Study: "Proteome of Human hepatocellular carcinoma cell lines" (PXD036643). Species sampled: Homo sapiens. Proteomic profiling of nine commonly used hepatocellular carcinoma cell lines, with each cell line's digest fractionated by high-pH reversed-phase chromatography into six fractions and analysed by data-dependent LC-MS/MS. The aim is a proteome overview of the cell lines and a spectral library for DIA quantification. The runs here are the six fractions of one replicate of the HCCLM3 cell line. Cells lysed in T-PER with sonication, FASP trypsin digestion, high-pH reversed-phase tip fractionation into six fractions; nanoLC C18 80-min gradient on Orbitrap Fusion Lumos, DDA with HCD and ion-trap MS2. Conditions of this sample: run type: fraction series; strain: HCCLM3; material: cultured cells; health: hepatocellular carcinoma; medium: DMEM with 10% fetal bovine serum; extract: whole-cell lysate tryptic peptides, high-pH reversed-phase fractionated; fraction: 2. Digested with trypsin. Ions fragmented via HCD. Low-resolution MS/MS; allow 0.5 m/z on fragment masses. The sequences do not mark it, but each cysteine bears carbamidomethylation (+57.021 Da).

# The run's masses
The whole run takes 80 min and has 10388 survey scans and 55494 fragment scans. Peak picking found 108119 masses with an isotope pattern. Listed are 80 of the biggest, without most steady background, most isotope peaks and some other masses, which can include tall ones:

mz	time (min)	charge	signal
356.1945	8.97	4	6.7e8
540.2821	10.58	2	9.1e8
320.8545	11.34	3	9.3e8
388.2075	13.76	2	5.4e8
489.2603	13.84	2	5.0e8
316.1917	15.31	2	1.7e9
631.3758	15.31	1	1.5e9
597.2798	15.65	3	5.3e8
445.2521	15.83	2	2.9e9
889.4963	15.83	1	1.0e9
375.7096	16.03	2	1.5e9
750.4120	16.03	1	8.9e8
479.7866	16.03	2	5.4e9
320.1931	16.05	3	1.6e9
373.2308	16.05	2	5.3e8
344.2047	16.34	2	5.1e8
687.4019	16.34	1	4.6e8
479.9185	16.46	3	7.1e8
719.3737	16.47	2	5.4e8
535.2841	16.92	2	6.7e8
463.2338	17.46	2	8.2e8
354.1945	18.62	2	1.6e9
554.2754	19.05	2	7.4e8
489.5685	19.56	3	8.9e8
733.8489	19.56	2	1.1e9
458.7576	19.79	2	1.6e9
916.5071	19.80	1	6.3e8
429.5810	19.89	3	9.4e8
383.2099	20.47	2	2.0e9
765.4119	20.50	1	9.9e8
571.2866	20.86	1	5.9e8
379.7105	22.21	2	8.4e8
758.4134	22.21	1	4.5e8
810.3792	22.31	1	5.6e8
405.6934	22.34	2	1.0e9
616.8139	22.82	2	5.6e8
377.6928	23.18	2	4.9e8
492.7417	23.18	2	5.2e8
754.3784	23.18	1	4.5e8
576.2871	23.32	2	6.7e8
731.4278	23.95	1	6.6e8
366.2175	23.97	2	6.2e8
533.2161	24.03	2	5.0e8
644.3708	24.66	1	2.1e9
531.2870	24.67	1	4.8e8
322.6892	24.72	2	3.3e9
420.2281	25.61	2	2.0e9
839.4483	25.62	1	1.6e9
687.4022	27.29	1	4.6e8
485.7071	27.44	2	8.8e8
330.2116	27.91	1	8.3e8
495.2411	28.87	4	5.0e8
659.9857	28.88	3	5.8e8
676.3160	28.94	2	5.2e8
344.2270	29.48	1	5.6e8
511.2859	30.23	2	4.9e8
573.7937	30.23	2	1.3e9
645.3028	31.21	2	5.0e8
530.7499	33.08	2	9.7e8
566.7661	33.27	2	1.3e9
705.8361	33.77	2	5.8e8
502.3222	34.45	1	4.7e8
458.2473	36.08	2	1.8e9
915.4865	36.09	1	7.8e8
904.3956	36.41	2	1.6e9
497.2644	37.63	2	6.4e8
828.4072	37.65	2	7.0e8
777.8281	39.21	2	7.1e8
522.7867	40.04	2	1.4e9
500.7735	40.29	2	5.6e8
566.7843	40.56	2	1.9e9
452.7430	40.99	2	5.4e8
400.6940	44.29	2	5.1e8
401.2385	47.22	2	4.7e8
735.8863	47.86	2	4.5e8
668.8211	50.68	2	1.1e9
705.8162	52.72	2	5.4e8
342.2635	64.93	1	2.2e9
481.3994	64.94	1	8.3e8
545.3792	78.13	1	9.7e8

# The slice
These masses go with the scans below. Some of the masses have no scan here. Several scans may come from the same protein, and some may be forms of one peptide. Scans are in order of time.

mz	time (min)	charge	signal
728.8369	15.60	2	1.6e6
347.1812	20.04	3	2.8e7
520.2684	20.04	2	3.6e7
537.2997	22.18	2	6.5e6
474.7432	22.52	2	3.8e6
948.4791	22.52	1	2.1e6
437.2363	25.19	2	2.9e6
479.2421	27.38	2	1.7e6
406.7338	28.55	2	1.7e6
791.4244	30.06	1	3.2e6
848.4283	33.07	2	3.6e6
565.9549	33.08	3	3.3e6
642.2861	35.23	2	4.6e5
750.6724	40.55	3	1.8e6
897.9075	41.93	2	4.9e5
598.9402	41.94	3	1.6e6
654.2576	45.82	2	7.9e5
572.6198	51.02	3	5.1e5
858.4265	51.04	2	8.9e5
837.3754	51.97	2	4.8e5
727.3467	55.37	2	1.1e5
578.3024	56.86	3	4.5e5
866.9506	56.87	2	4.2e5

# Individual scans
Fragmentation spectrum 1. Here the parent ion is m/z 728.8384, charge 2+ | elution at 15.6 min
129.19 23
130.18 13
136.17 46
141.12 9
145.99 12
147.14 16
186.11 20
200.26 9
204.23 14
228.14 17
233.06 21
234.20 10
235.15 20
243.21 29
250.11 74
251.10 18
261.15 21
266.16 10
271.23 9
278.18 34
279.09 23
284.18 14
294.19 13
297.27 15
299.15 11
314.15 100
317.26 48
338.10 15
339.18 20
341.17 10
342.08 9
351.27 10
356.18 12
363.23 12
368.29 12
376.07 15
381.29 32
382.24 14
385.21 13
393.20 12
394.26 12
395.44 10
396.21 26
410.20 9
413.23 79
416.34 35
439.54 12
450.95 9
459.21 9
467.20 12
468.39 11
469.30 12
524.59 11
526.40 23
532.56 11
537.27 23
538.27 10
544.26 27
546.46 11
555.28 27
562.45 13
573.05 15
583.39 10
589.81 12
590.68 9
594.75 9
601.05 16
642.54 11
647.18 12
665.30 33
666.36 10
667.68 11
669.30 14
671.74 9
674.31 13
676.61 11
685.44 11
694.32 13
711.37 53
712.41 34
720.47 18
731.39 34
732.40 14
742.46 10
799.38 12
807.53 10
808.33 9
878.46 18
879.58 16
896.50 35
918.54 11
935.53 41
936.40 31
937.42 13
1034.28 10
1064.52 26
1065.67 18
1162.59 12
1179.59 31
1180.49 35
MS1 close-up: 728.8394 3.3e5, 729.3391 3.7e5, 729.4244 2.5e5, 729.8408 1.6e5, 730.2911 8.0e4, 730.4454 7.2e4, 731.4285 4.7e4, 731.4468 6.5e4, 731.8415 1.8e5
Peak assignments: y1 +K 147.14, y2 +H 284.18, y3 +P 381.29, y4 +R 537.27, y5 +H 674.31, y6 +G 731.39, y7 +F 878.46, y8 +G 935.53, y9 +E 1064.52, y10 +D 1179.59, b2 +NY 278.18, b3 +D 393.20, y2-H2O 266.16, y3-H2O 363.23, y8-NH3 918.54, y10-NH3 1162.59, b2-NH3 261.15, b3-NH3 376.07, a2 250.11, Imm-Y 136.17, y4 iso1 538.27, y6 iso1 732.40, y8 iso1 936.40, y9 iso1 1065.67
Possible identities:
1. NYDEGFGHRPHK (confidence 99%)

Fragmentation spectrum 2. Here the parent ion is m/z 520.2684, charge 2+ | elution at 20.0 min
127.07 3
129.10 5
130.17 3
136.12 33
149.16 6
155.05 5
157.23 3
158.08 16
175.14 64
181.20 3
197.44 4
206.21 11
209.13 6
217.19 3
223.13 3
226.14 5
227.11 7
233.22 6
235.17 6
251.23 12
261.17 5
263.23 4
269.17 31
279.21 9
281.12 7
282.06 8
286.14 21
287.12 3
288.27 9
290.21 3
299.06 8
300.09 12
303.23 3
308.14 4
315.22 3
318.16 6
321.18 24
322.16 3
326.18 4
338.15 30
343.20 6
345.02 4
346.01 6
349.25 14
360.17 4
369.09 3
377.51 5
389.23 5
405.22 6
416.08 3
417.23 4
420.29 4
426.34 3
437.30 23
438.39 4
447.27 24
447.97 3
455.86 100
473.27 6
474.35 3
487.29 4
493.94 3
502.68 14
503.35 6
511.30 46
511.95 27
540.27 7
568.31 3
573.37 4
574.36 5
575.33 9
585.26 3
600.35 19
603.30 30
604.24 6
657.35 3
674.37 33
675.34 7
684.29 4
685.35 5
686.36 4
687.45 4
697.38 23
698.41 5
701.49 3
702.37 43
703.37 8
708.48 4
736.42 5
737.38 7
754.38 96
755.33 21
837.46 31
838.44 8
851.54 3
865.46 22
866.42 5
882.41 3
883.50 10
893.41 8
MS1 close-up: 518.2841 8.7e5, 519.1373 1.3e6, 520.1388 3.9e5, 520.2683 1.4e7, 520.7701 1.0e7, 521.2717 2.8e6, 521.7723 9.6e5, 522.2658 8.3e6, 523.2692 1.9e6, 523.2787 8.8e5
Peak assignments: y1 +R 175.14, y2 +Y 338.15, y3 +V 437.30, y4 +Y 600.35, y5 +P 697.38, y5 2+ 349.25, y6 +G 754.38, y7 2+ +R 455.86, b2 +ER 286.14, b3 +G 343.20, b5 +PY 603.30, b6 +V 702.37, b7 +Y 865.46, y1-NH3 158.08, y2-NH3 321.18, y6-NH3 737.38, b2-NH3 269.17, b3-NH3 326.18, b5-H2O 585.26, b6-NH3 685.35, a3 315.22, a5 575.33, precursor-H2O 2+ 511.30, Imm-Y 136.12, y3 iso1 438.39, b5 iso1 604.24, y5 iso1 698.41, b6 iso1 703.37, y6 iso1 755.33, b7 iso1 866.42
Possible identities:
1. ERGPYVYR (confidence 99%)

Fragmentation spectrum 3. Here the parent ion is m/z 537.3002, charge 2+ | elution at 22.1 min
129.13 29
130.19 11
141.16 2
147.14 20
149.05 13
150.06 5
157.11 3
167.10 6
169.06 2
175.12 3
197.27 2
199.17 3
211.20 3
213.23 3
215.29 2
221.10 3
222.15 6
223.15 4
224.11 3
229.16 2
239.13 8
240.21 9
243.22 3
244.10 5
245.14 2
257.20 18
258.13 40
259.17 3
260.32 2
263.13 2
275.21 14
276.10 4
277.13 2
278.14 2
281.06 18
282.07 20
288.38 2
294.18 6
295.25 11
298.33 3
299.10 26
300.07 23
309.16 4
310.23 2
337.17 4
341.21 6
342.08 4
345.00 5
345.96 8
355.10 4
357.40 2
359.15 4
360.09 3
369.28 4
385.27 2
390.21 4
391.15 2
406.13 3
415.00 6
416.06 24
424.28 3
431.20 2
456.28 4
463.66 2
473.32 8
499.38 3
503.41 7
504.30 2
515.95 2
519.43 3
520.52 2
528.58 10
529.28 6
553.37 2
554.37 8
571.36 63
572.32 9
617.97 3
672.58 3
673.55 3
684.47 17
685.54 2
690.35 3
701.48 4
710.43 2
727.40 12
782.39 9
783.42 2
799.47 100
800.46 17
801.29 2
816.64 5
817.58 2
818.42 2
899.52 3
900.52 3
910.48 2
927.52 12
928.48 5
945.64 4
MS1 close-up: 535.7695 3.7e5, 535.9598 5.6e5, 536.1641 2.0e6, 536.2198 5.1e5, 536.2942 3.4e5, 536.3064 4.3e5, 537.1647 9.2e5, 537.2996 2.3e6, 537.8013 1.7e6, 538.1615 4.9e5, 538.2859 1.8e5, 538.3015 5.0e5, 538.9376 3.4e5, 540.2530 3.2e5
Peak assignments: y1 +K 147.14, y2 +Q 275.21, y3 +D 390.21, y4 +L 503.41, b3 +RVL 369.28, b4 +S 456.28, b5 +D 571.36, b6 +L 684.47, b7 +D 799.47, b8 +Q 927.52, y2-H2O 257.20, y2-NH3 258.13, y8-NH3 900.52, b2-NH3 239.13, b5-H2O 553.37, b5-NH3 554.37, b7-NH3 782.39, b8-NH3 910.48, a3 341.21, a1 or y1-H2O 129.13, precursor-H2O 2+ 528.58, y4 iso1 504.30, b5 iso1 572.32, b6 iso1 685.54, b7-NH3 iso1 783.42, b8 iso1 928.48
Possible identities:
1. RVLSDLDQK (confidence 99%)

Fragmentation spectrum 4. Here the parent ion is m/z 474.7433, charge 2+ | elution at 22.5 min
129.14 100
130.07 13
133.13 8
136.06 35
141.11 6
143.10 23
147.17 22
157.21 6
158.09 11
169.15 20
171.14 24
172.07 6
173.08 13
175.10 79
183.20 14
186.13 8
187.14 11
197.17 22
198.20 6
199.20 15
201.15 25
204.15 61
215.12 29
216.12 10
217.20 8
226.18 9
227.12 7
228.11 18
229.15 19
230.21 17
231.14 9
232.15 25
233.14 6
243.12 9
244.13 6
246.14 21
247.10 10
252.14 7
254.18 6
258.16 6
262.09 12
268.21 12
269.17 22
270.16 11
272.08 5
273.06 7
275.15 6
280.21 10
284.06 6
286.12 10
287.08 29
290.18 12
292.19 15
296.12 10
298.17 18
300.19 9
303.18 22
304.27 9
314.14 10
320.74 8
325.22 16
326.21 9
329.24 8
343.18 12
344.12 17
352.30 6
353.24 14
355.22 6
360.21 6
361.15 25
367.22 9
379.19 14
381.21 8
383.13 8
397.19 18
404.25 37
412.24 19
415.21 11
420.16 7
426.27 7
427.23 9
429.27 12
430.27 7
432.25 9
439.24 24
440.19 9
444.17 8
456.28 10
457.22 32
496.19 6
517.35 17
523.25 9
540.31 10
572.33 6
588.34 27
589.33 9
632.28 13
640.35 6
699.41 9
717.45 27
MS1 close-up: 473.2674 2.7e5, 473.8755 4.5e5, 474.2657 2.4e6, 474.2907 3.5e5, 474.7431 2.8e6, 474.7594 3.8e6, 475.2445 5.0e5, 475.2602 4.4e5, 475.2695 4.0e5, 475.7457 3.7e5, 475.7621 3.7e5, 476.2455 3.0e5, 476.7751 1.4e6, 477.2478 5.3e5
Peak assignments: y1 +K 147.17, y3 +VG 303.18, y4 +T 404.25, y5 +I 517.35, y6 +A 588.34, y7 +E 717.45, b2 +AC 232.15, b3 +E 361.15, b4 +A 432.25, y1-H2O 129.14, y2-H2O 186.13, y2-NH3 187.14, b3-H2O 343.18, y2 or a2 204.15, y6 iso1 589.33
Possible identities:
1. ACEAITVGK (confidence 99%)

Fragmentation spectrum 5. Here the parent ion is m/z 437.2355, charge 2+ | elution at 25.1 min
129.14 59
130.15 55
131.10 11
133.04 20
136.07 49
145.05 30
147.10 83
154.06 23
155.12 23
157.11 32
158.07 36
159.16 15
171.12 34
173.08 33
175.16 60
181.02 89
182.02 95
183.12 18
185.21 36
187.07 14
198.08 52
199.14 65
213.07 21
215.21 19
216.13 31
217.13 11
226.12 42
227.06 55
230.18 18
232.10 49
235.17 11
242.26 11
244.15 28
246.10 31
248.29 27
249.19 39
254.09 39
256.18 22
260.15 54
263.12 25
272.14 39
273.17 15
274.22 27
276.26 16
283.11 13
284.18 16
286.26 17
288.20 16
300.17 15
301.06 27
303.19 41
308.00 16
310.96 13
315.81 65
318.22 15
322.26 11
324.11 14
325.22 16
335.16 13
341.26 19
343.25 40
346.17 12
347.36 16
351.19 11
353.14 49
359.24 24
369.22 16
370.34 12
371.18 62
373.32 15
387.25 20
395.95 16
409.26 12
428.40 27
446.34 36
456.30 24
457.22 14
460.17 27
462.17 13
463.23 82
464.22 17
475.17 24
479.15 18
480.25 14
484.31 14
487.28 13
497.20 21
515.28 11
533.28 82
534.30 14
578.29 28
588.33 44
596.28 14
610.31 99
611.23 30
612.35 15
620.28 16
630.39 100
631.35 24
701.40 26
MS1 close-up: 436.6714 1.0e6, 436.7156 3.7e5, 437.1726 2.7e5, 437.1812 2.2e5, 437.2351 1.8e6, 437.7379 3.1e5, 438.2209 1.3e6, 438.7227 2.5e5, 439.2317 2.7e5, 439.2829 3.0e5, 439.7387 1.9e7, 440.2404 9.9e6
Peak assignments: y1 +K 147.10, y2 +L 260.15, y3 +V 359.24, y4 +S 446.34, y5 +S 533.28, y6 +P 630.39, y6 2+ 315.81, b2 +QD 244.15, b3-NH3 324.11, b5-H2O 497.20, b6-H2O 596.28, a2 216.13, b3 or y3-H2O 341.26, b5 or y5-H2O 515.28, y5 iso1 534.30, y6 iso1 631.35
Possible identities:
1. QDPSSVLK (confidence 99%)

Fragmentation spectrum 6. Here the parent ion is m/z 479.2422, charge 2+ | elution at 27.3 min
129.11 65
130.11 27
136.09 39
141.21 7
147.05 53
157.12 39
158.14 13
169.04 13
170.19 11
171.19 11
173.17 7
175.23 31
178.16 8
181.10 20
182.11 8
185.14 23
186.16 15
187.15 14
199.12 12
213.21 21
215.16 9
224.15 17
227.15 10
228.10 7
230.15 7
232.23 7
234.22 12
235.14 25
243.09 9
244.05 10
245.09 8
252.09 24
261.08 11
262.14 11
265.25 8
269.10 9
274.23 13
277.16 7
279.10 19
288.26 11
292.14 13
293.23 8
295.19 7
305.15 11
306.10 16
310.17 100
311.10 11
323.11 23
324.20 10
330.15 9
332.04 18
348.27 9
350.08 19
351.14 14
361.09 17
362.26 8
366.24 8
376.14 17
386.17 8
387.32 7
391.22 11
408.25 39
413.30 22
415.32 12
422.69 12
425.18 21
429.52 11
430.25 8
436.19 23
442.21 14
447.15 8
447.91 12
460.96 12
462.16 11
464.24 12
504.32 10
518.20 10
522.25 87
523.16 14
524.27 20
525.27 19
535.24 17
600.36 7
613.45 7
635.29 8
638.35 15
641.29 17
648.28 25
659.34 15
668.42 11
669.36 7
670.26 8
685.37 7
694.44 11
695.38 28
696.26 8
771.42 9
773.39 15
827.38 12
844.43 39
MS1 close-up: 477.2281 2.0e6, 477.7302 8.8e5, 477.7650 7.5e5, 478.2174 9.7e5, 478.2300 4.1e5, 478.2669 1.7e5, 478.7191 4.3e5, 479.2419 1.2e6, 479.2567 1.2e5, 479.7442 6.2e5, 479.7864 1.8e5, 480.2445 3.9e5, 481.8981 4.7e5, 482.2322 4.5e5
Peak assignments: y1 +K 147.05, y2 +Y 310.17, y3 +D 425.18, y4 +P 522.25, y5 +H 659.34, y6 +N 773.39, y7 +A 844.43, b2 +IA 185.14, b4 +NH 436.19, b6 +PD 648.28, y1-H2O 129.11, y2-H2O 292.14, y5-H2O 641.29, y7-NH3 827.38, a2 157.12, Imm-Y 136.09, y4 iso1 523.16
Possible identities:
1. IANHPDYK (confidence 99%)

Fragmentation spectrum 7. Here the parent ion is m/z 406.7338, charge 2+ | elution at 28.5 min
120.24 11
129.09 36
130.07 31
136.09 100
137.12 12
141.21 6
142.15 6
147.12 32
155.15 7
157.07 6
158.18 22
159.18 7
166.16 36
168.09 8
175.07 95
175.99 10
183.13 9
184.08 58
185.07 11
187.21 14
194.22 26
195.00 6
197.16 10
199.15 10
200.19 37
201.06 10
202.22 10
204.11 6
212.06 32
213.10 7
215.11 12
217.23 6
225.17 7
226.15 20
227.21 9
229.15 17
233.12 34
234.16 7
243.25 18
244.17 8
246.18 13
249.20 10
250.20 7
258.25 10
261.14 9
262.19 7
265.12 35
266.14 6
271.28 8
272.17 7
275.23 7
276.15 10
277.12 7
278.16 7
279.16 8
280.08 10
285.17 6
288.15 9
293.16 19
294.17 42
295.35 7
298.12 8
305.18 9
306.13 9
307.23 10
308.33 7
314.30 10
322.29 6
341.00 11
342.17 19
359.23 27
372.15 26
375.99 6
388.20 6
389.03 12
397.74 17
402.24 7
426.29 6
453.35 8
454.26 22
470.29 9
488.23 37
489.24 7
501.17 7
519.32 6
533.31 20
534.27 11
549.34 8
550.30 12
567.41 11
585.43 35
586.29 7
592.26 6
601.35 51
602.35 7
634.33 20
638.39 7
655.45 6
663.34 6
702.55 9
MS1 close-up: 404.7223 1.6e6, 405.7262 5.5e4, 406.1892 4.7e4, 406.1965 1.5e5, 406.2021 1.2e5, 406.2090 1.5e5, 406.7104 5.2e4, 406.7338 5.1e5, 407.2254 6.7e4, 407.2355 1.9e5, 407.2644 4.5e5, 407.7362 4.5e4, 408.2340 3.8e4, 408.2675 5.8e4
Peak assignments: none made
Possible identities: no peptide assigned

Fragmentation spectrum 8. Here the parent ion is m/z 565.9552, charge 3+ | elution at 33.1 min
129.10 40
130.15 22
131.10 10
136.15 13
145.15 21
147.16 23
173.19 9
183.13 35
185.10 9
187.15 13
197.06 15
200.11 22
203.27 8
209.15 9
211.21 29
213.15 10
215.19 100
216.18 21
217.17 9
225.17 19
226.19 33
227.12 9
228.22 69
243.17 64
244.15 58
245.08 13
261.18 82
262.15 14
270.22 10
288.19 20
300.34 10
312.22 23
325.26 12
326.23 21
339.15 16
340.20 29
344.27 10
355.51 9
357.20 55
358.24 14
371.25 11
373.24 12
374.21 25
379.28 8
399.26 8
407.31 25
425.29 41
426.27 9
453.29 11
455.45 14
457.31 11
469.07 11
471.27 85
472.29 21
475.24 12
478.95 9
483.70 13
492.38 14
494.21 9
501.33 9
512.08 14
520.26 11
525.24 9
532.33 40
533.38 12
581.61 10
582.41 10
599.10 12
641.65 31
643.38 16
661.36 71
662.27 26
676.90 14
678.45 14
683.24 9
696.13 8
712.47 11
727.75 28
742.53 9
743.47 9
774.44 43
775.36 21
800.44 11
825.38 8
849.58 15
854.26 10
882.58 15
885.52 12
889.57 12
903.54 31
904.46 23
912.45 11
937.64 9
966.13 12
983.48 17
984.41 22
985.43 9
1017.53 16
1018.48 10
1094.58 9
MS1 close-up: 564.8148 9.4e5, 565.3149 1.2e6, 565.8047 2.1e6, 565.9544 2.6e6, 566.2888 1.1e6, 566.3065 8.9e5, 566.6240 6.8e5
Peak assignments: y1 +K 147.16, y2 +N 261.18, y3 +L 374.21, y4 +P 471.27, y6 +LQ 712.47, y7 +H 849.58, y7 2+ 425.29, y8 2+ +S 469.07, y11 2+ +DET 641.65, y12 2+ +A 676.90, b2 +LE 243.17, b3 +T 344.27, b9 984.41, y1-H2O 129.10, y4-H2O 453.29, b2-H2O 225.17, b3-H2O 326.23, a2 215.19, y3-NH3 or y6 2+ 357.20, y4 iso1 472.29, b9 iso1 985.43
Possible identities:
1. LETADETSHLQPLNK (confidence 99%)

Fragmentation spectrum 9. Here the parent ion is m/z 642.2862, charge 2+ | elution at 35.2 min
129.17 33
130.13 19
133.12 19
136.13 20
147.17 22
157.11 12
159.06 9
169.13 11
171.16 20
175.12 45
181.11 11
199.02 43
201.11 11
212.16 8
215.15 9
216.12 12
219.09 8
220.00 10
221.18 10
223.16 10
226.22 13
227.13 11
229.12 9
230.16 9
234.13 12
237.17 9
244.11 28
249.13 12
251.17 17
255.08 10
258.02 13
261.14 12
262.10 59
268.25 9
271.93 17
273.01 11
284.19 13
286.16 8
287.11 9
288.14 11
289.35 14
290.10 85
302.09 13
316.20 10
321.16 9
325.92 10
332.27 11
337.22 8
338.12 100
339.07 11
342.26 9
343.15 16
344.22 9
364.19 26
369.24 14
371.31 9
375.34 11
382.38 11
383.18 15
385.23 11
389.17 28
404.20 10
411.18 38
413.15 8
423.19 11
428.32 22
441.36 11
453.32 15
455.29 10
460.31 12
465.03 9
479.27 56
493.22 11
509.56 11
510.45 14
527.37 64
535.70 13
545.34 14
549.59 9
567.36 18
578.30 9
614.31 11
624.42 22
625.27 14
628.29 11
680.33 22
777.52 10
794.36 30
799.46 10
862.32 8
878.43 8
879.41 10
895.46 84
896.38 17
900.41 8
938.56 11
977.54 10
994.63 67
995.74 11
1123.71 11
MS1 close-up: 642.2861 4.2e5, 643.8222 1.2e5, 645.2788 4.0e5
Peak assignments: y1 +R 175.12, y2 +Y 338.12, y3 +D 453.32, y4 +N 567.36, y5 +L 680.33, y6 +N 794.36, y7 +T 895.46, y8 +V 994.63, b2 +CE 290.10, b3 +V 389.17, y1-H2O 157.11, y2-NH3 321.16, y7-NH3 878.43, a1 133.12, a2 262.10, Imm-Y 136.13, y7 iso1 896.38, y8 iso1 995.74
Possible identities:
1. CEVTNLNDYR (confidence 99%)

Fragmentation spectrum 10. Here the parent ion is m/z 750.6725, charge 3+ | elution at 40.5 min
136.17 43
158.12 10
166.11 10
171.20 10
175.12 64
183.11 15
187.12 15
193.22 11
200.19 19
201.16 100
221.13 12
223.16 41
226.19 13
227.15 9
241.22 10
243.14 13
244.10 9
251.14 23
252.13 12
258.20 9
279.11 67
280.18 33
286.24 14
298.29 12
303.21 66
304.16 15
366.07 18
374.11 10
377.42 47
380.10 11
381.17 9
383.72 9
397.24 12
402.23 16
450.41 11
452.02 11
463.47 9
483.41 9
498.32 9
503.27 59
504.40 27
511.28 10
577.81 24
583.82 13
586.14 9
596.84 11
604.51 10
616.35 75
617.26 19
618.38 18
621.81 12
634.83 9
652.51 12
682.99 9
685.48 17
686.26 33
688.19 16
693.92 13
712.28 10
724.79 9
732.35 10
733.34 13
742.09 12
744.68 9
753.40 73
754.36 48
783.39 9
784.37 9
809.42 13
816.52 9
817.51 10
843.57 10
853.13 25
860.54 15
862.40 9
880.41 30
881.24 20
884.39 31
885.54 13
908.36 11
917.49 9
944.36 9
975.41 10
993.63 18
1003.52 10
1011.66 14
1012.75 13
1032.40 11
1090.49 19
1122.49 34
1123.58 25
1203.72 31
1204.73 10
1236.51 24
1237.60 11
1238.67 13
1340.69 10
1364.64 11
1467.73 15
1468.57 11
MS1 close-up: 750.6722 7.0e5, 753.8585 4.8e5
Peak assignments: y1 +R 175.12, y2 +K 303.21, y3 +V 402.23, y6 +NSE 732.35, y8 +DQ 975.41, y9 +D 1090.49, y10 +L 1203.72, y11 +H 1340.69, y14 2+ +GFC 853.13, y15 2+ +E 917.49, y17 2+ +ST 1011.66, y1-NH3 158.12, a2 201.16, y7 or b15 2+ 860.54, y10 iso1 1204.73
Possible identities:
1. DISTEGFCHLDDQNSEVKR (confidence 99%)

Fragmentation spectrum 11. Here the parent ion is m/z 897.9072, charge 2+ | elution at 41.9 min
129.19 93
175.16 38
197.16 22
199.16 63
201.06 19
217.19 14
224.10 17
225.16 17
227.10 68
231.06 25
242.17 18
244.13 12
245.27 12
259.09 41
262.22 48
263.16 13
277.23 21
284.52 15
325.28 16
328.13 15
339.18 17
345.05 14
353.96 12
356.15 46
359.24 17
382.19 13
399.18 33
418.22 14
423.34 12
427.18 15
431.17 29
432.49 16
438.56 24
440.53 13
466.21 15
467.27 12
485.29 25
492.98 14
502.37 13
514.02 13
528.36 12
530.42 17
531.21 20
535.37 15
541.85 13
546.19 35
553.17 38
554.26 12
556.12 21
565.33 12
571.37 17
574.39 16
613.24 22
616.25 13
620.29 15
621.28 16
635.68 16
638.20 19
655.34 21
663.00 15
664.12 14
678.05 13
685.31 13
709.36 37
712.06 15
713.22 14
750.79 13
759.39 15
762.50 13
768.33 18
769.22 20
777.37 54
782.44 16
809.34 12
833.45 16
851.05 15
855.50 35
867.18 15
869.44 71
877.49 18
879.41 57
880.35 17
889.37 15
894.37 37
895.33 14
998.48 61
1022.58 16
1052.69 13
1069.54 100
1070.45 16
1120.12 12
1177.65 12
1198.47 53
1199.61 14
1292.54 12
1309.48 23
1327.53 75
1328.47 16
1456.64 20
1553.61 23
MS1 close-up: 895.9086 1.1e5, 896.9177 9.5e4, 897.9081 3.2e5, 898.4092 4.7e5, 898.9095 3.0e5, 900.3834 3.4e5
Peak assignments: y1 +R 175.16, y2 +S 262.22, y3 +H 399.18, y4 +F 546.19, y5 +Y 709.36, y6 +C 869.44, y7 +E 998.48, y8 +A 1069.54, y9 +E 1198.47, y10 +E 1327.53, y11 +E 1456.64, y12 +P 1553.61, y12 2+ 777.37, b2 +KL 242.17, b3 +P 339.18, y2-H2O 244.13, y3-NH3 382.19, b2-H2O 224.10, y8 iso1 1070.45, y9 iso1 1199.61, y10 iso1 1328.47
Possible identities:
1. KLPEEEAECYFHSR (confidence 99%)

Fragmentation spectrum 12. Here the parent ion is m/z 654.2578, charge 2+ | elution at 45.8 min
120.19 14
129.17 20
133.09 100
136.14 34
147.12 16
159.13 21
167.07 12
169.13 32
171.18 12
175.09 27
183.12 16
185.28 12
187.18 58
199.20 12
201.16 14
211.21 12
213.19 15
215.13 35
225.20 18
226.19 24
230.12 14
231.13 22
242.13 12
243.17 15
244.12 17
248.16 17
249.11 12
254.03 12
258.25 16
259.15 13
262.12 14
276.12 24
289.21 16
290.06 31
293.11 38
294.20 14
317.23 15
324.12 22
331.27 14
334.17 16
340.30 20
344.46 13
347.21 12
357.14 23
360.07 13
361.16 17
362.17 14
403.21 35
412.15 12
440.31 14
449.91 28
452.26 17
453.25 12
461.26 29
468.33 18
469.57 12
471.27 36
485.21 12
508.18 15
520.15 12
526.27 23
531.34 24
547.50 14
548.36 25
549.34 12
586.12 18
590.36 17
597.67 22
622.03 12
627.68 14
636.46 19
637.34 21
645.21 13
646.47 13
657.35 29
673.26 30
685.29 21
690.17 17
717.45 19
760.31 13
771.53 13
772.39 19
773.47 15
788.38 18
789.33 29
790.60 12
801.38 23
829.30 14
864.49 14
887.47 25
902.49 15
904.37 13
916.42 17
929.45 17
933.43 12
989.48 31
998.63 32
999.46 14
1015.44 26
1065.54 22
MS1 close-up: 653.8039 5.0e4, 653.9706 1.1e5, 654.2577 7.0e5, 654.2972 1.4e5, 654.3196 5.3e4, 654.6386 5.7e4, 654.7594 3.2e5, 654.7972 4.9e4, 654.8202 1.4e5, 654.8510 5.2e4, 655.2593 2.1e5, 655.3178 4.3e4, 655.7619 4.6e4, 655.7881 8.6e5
Peak assignments: y1 +N 133.09, y2 +C 293.11, y6 760.31, b2 +VD 215.13, b3 +F 362.17, b4 +W 548.36, b5 +H 685.29, b6 +S 772.39, b7 +D 887.47, b8 +Q 1015.44, y2-NH3 276.12, y3-H2O 403.21, a2 187.18, a3 334.17, precursor-H2O 2+ 645.21, Imm-F 120.19, Imm-W 159.13
Possible identities:
1. VDFWHSDQCN (confidence 99%)

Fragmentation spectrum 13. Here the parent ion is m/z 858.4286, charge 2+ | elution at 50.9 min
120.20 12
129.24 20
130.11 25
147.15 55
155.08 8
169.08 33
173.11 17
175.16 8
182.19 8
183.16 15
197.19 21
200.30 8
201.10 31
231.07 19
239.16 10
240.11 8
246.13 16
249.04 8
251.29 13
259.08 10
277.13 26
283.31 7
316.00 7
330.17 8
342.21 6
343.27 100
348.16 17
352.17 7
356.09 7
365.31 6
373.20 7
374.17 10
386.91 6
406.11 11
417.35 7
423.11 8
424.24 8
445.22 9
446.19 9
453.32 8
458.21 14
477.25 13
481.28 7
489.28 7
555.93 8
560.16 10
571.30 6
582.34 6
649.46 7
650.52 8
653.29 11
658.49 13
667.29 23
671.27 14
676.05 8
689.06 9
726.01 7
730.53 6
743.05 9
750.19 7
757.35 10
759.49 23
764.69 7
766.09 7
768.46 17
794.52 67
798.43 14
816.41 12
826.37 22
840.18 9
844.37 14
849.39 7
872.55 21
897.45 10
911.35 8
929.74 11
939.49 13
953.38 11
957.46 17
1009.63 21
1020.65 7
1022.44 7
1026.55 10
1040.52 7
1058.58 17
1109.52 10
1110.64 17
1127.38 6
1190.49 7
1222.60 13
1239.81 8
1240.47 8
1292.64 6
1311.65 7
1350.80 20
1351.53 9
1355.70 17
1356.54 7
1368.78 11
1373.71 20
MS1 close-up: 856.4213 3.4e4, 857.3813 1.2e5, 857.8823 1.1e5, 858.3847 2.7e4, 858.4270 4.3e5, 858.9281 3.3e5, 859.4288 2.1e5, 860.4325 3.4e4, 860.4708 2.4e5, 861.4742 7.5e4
Peak assignments: y1 +K 147.15, y2 +V 246.13, y3 +P 343.27, y4 +D 458.21, y5 +L 571.30, y6 +S 658.49, y7 +T 759.49, y8 +L 872.55, y9 +H 1009.63, y10 +T 1110.64, y10 2+ 555.93, y11 +E 1239.81, y12 +E 1368.78, b2 +EA 201.10, b3 +F 348.16, b4 +E 477.25, b7 +ETH 844.37, b8 +L 957.46, b9 +T 1058.58, b12 +SLD 1373.71, y1-NH3 130.11, b2-H2O 183.16, b3-H2O 330.17, b7-H2O 826.37, b8-H2O 939.49, b9-H2O 1040.52, b12-H2O 1355.70, a2 173.11, a7 816.41, Imm-F 120.20, b12-H2O iso1 1356.54
Possible identities:
1. EAFEETHLTSLDPVK (confidence 99%)

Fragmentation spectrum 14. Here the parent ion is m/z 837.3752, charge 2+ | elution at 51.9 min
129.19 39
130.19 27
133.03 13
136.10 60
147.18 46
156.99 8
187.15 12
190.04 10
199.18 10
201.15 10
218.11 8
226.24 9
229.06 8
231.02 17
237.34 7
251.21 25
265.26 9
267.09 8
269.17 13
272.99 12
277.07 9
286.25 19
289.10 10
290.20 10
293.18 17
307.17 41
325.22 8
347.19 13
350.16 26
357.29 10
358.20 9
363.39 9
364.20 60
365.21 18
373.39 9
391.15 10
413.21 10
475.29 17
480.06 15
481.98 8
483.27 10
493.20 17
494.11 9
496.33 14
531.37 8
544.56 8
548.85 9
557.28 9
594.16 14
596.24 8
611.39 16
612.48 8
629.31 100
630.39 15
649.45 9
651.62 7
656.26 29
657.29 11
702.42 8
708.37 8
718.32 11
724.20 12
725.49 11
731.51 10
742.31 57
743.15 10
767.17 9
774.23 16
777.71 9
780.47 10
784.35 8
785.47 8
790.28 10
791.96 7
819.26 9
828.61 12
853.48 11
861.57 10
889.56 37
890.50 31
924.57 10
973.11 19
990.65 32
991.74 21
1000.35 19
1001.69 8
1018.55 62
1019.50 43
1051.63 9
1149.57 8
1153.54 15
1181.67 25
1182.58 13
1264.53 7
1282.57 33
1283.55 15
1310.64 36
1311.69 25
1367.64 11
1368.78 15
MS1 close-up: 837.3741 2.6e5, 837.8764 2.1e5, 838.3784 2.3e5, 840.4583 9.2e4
Peak assignments: y1 +K 147.18, y2 +C 307.17, y3 +G 364.20, y4 +E 493.20, y5 +Y 656.26, b2 +ER 286.25, b5 +VED 629.31, b6 +L 742.31, b7 +F 889.56, b8 +E 1018.55, b9 +Y 1181.67, b10 +E 1310.64, b11 +G 1367.64, y1-H2O 129.19, y2-NH3 290.20, y3-NH3 347.19, y4-H2O 475.29, b2-NH3 269.17, b4-H2O 496.33, b5-H2O 611.39, b6-NH3 725.49, a3 357.29, precursor-H2O 2+ 828.61, Imm-Y 136.10, y3 iso1 365.21, b5-H2O iso1 612.48, b5 iso1 630.39, y5 iso1 657.29, b6 iso1 743.15, b8 iso1 1019.50, b9 iso1 1182.58, b10 iso1 1311.69
Possible identities:
1. ERVEDLFEYEGCK (confidence 99%)

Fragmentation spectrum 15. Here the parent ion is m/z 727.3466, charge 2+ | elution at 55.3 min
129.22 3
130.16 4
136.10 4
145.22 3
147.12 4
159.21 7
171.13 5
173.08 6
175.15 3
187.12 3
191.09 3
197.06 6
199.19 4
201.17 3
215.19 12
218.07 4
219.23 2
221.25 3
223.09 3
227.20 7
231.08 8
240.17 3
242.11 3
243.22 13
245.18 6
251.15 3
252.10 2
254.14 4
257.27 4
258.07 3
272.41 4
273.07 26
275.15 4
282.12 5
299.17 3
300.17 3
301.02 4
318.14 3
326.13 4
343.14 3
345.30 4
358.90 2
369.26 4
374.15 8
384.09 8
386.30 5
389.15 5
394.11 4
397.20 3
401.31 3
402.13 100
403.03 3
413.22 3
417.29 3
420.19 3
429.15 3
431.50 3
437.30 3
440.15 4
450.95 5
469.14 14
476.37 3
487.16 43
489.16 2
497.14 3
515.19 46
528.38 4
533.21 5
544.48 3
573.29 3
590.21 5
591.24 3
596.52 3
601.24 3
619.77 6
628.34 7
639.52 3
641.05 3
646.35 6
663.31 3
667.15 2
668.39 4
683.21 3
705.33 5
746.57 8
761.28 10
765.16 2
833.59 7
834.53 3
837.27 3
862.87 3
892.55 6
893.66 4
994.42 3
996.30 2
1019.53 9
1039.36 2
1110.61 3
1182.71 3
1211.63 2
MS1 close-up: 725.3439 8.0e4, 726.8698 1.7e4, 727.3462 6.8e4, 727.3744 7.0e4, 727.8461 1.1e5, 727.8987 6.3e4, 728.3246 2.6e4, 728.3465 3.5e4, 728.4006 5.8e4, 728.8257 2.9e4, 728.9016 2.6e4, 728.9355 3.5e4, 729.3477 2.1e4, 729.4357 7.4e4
Peak assignments: y1 +K 147.12, y2 +Q 275.15, y4 +EE 533.21, y5 +I 646.35, y6 +D 761.28, y7 +M 892.55, y9 +AF 1110.61, y10 +T 1211.63, b2 +IE 243.22, y1-NH3 130.16, y4-H2O 515.19, y5-H2O 628.34, b3-H2O 326.13, b4-H2O 397.20, a2 215.19, y7 iso1 893.66
Possible identities:
1. IETAFMDIEEQK (confidence 99%)

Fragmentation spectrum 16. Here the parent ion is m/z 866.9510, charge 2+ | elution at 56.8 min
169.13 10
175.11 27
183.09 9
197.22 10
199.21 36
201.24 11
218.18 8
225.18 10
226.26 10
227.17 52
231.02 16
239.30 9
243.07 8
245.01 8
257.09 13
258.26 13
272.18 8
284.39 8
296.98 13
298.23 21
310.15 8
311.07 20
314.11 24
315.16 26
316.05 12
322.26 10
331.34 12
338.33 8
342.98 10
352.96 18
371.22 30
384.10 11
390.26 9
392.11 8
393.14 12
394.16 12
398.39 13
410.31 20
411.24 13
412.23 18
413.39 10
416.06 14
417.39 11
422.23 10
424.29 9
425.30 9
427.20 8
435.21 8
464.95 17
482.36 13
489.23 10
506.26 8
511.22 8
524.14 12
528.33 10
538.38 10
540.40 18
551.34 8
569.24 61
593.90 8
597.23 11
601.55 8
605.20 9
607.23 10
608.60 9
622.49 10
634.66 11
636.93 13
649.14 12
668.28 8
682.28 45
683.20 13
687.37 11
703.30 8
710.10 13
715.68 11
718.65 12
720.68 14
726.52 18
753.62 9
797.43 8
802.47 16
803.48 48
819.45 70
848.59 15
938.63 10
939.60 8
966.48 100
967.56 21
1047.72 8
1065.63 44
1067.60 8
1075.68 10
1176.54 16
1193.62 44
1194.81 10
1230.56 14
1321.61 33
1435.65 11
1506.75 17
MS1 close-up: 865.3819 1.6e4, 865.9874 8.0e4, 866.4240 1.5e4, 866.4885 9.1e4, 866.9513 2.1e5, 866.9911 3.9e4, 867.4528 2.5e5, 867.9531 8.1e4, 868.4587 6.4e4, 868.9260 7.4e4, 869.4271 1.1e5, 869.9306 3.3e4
Peak assignments: y1 +R 175.11, y2 +F 322.26, y3 +C 482.36, y4 +S 569.24, y5 +I 682.28, y6 +H 819.45, y7 +F 966.48, y8 +V 1065.63, y9 +Q 1193.62, y10 +Q 1321.61, y11 +N 1435.65, y12 +A 1506.75, b2 +LL 227.17, b3 +A 298.23, b4 +N 412.23, b5 +Q 540.40, b6 +Q 668.28, y4-H2O 551.34, y8-H2O 1047.72, y9-NH3 1176.54, a2 199.21, y5 iso1 683.20, y7 iso1 967.56, y9 iso1 1194.81
Possible identities:
1. LLANQQVFHISCFR (confidence 99%)

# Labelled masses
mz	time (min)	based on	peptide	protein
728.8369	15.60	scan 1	NYDEGFGHRPHK	LIMA1
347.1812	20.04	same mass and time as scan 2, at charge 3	ERGPYVYR	SCARB1
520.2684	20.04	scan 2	ERGPYVYR	SCARB1
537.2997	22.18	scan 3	RVLSDLDQK	PTPN23
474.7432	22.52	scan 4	ACEAITVGK	GNL1
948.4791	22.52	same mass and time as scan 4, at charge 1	ACEAITVGK	GNL1
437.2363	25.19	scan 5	QDPSSVLK	GNL1
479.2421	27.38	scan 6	IANHPDYK	GCLC
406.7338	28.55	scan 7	unknown	-
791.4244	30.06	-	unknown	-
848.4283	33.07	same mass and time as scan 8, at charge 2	LETADETSHLQPLNK	ZZEF1
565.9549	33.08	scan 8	LETADETSHLQPLNK	ZZEF1
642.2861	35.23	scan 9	CEVTNLNDYR	ANP32A (or a close relative)
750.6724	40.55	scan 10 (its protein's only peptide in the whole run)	DISTEGFCHLDDQNSEVKR	ALKBH1 (rests on one peptide)
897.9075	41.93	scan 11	KLPEEEAECYFHSR	PNPO
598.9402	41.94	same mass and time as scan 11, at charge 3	KLPEEEAECYFHSR	PNPO
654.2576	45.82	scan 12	VDFWHSDQCN	SCARB1
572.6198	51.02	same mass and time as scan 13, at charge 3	EAFEETHLTSLDPVK	PNPO
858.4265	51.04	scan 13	EAFEETHLTSLDPVK	PNPO
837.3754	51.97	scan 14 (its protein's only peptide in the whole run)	ERVEDLFEYEGCK	CDK8 (or a close relative) (rests on one peptide)
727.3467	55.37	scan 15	IETAFMDIEEQK	PPP2R3A
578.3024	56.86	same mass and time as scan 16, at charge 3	LLANQQVFHISCFR	LIMA1
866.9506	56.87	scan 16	LLANQQVFHISCFR	LIMA1

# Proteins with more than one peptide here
- Scans 1 and 16: 2 peptides of LIM domain and actin-binding protein 1 (LIMA1, Q9UHB6). These scans cover residues 403-416 and 451-462 of its 759 residues.
- Scans 2 and 12: 2 peptides of Scavenger receptor class B member 1 (SCARB1, Q8WTV0). These scans cover residues 88-95 and 243-252 of its 552 residues.
- Scans 4 and 5: 2 peptides of Guanine nucleotide-binding protein-like 1 (GNL1, P36915). These scans cover residues 265-272 and 293-301 of its 607 residues.
- Scans 11 and 13: 2 peptides of Pyridoxine-5'-phosphate oxidase (PNPO, Q9NVS9). These scans cover residues 46-60 and 148-161 of its 261 residues.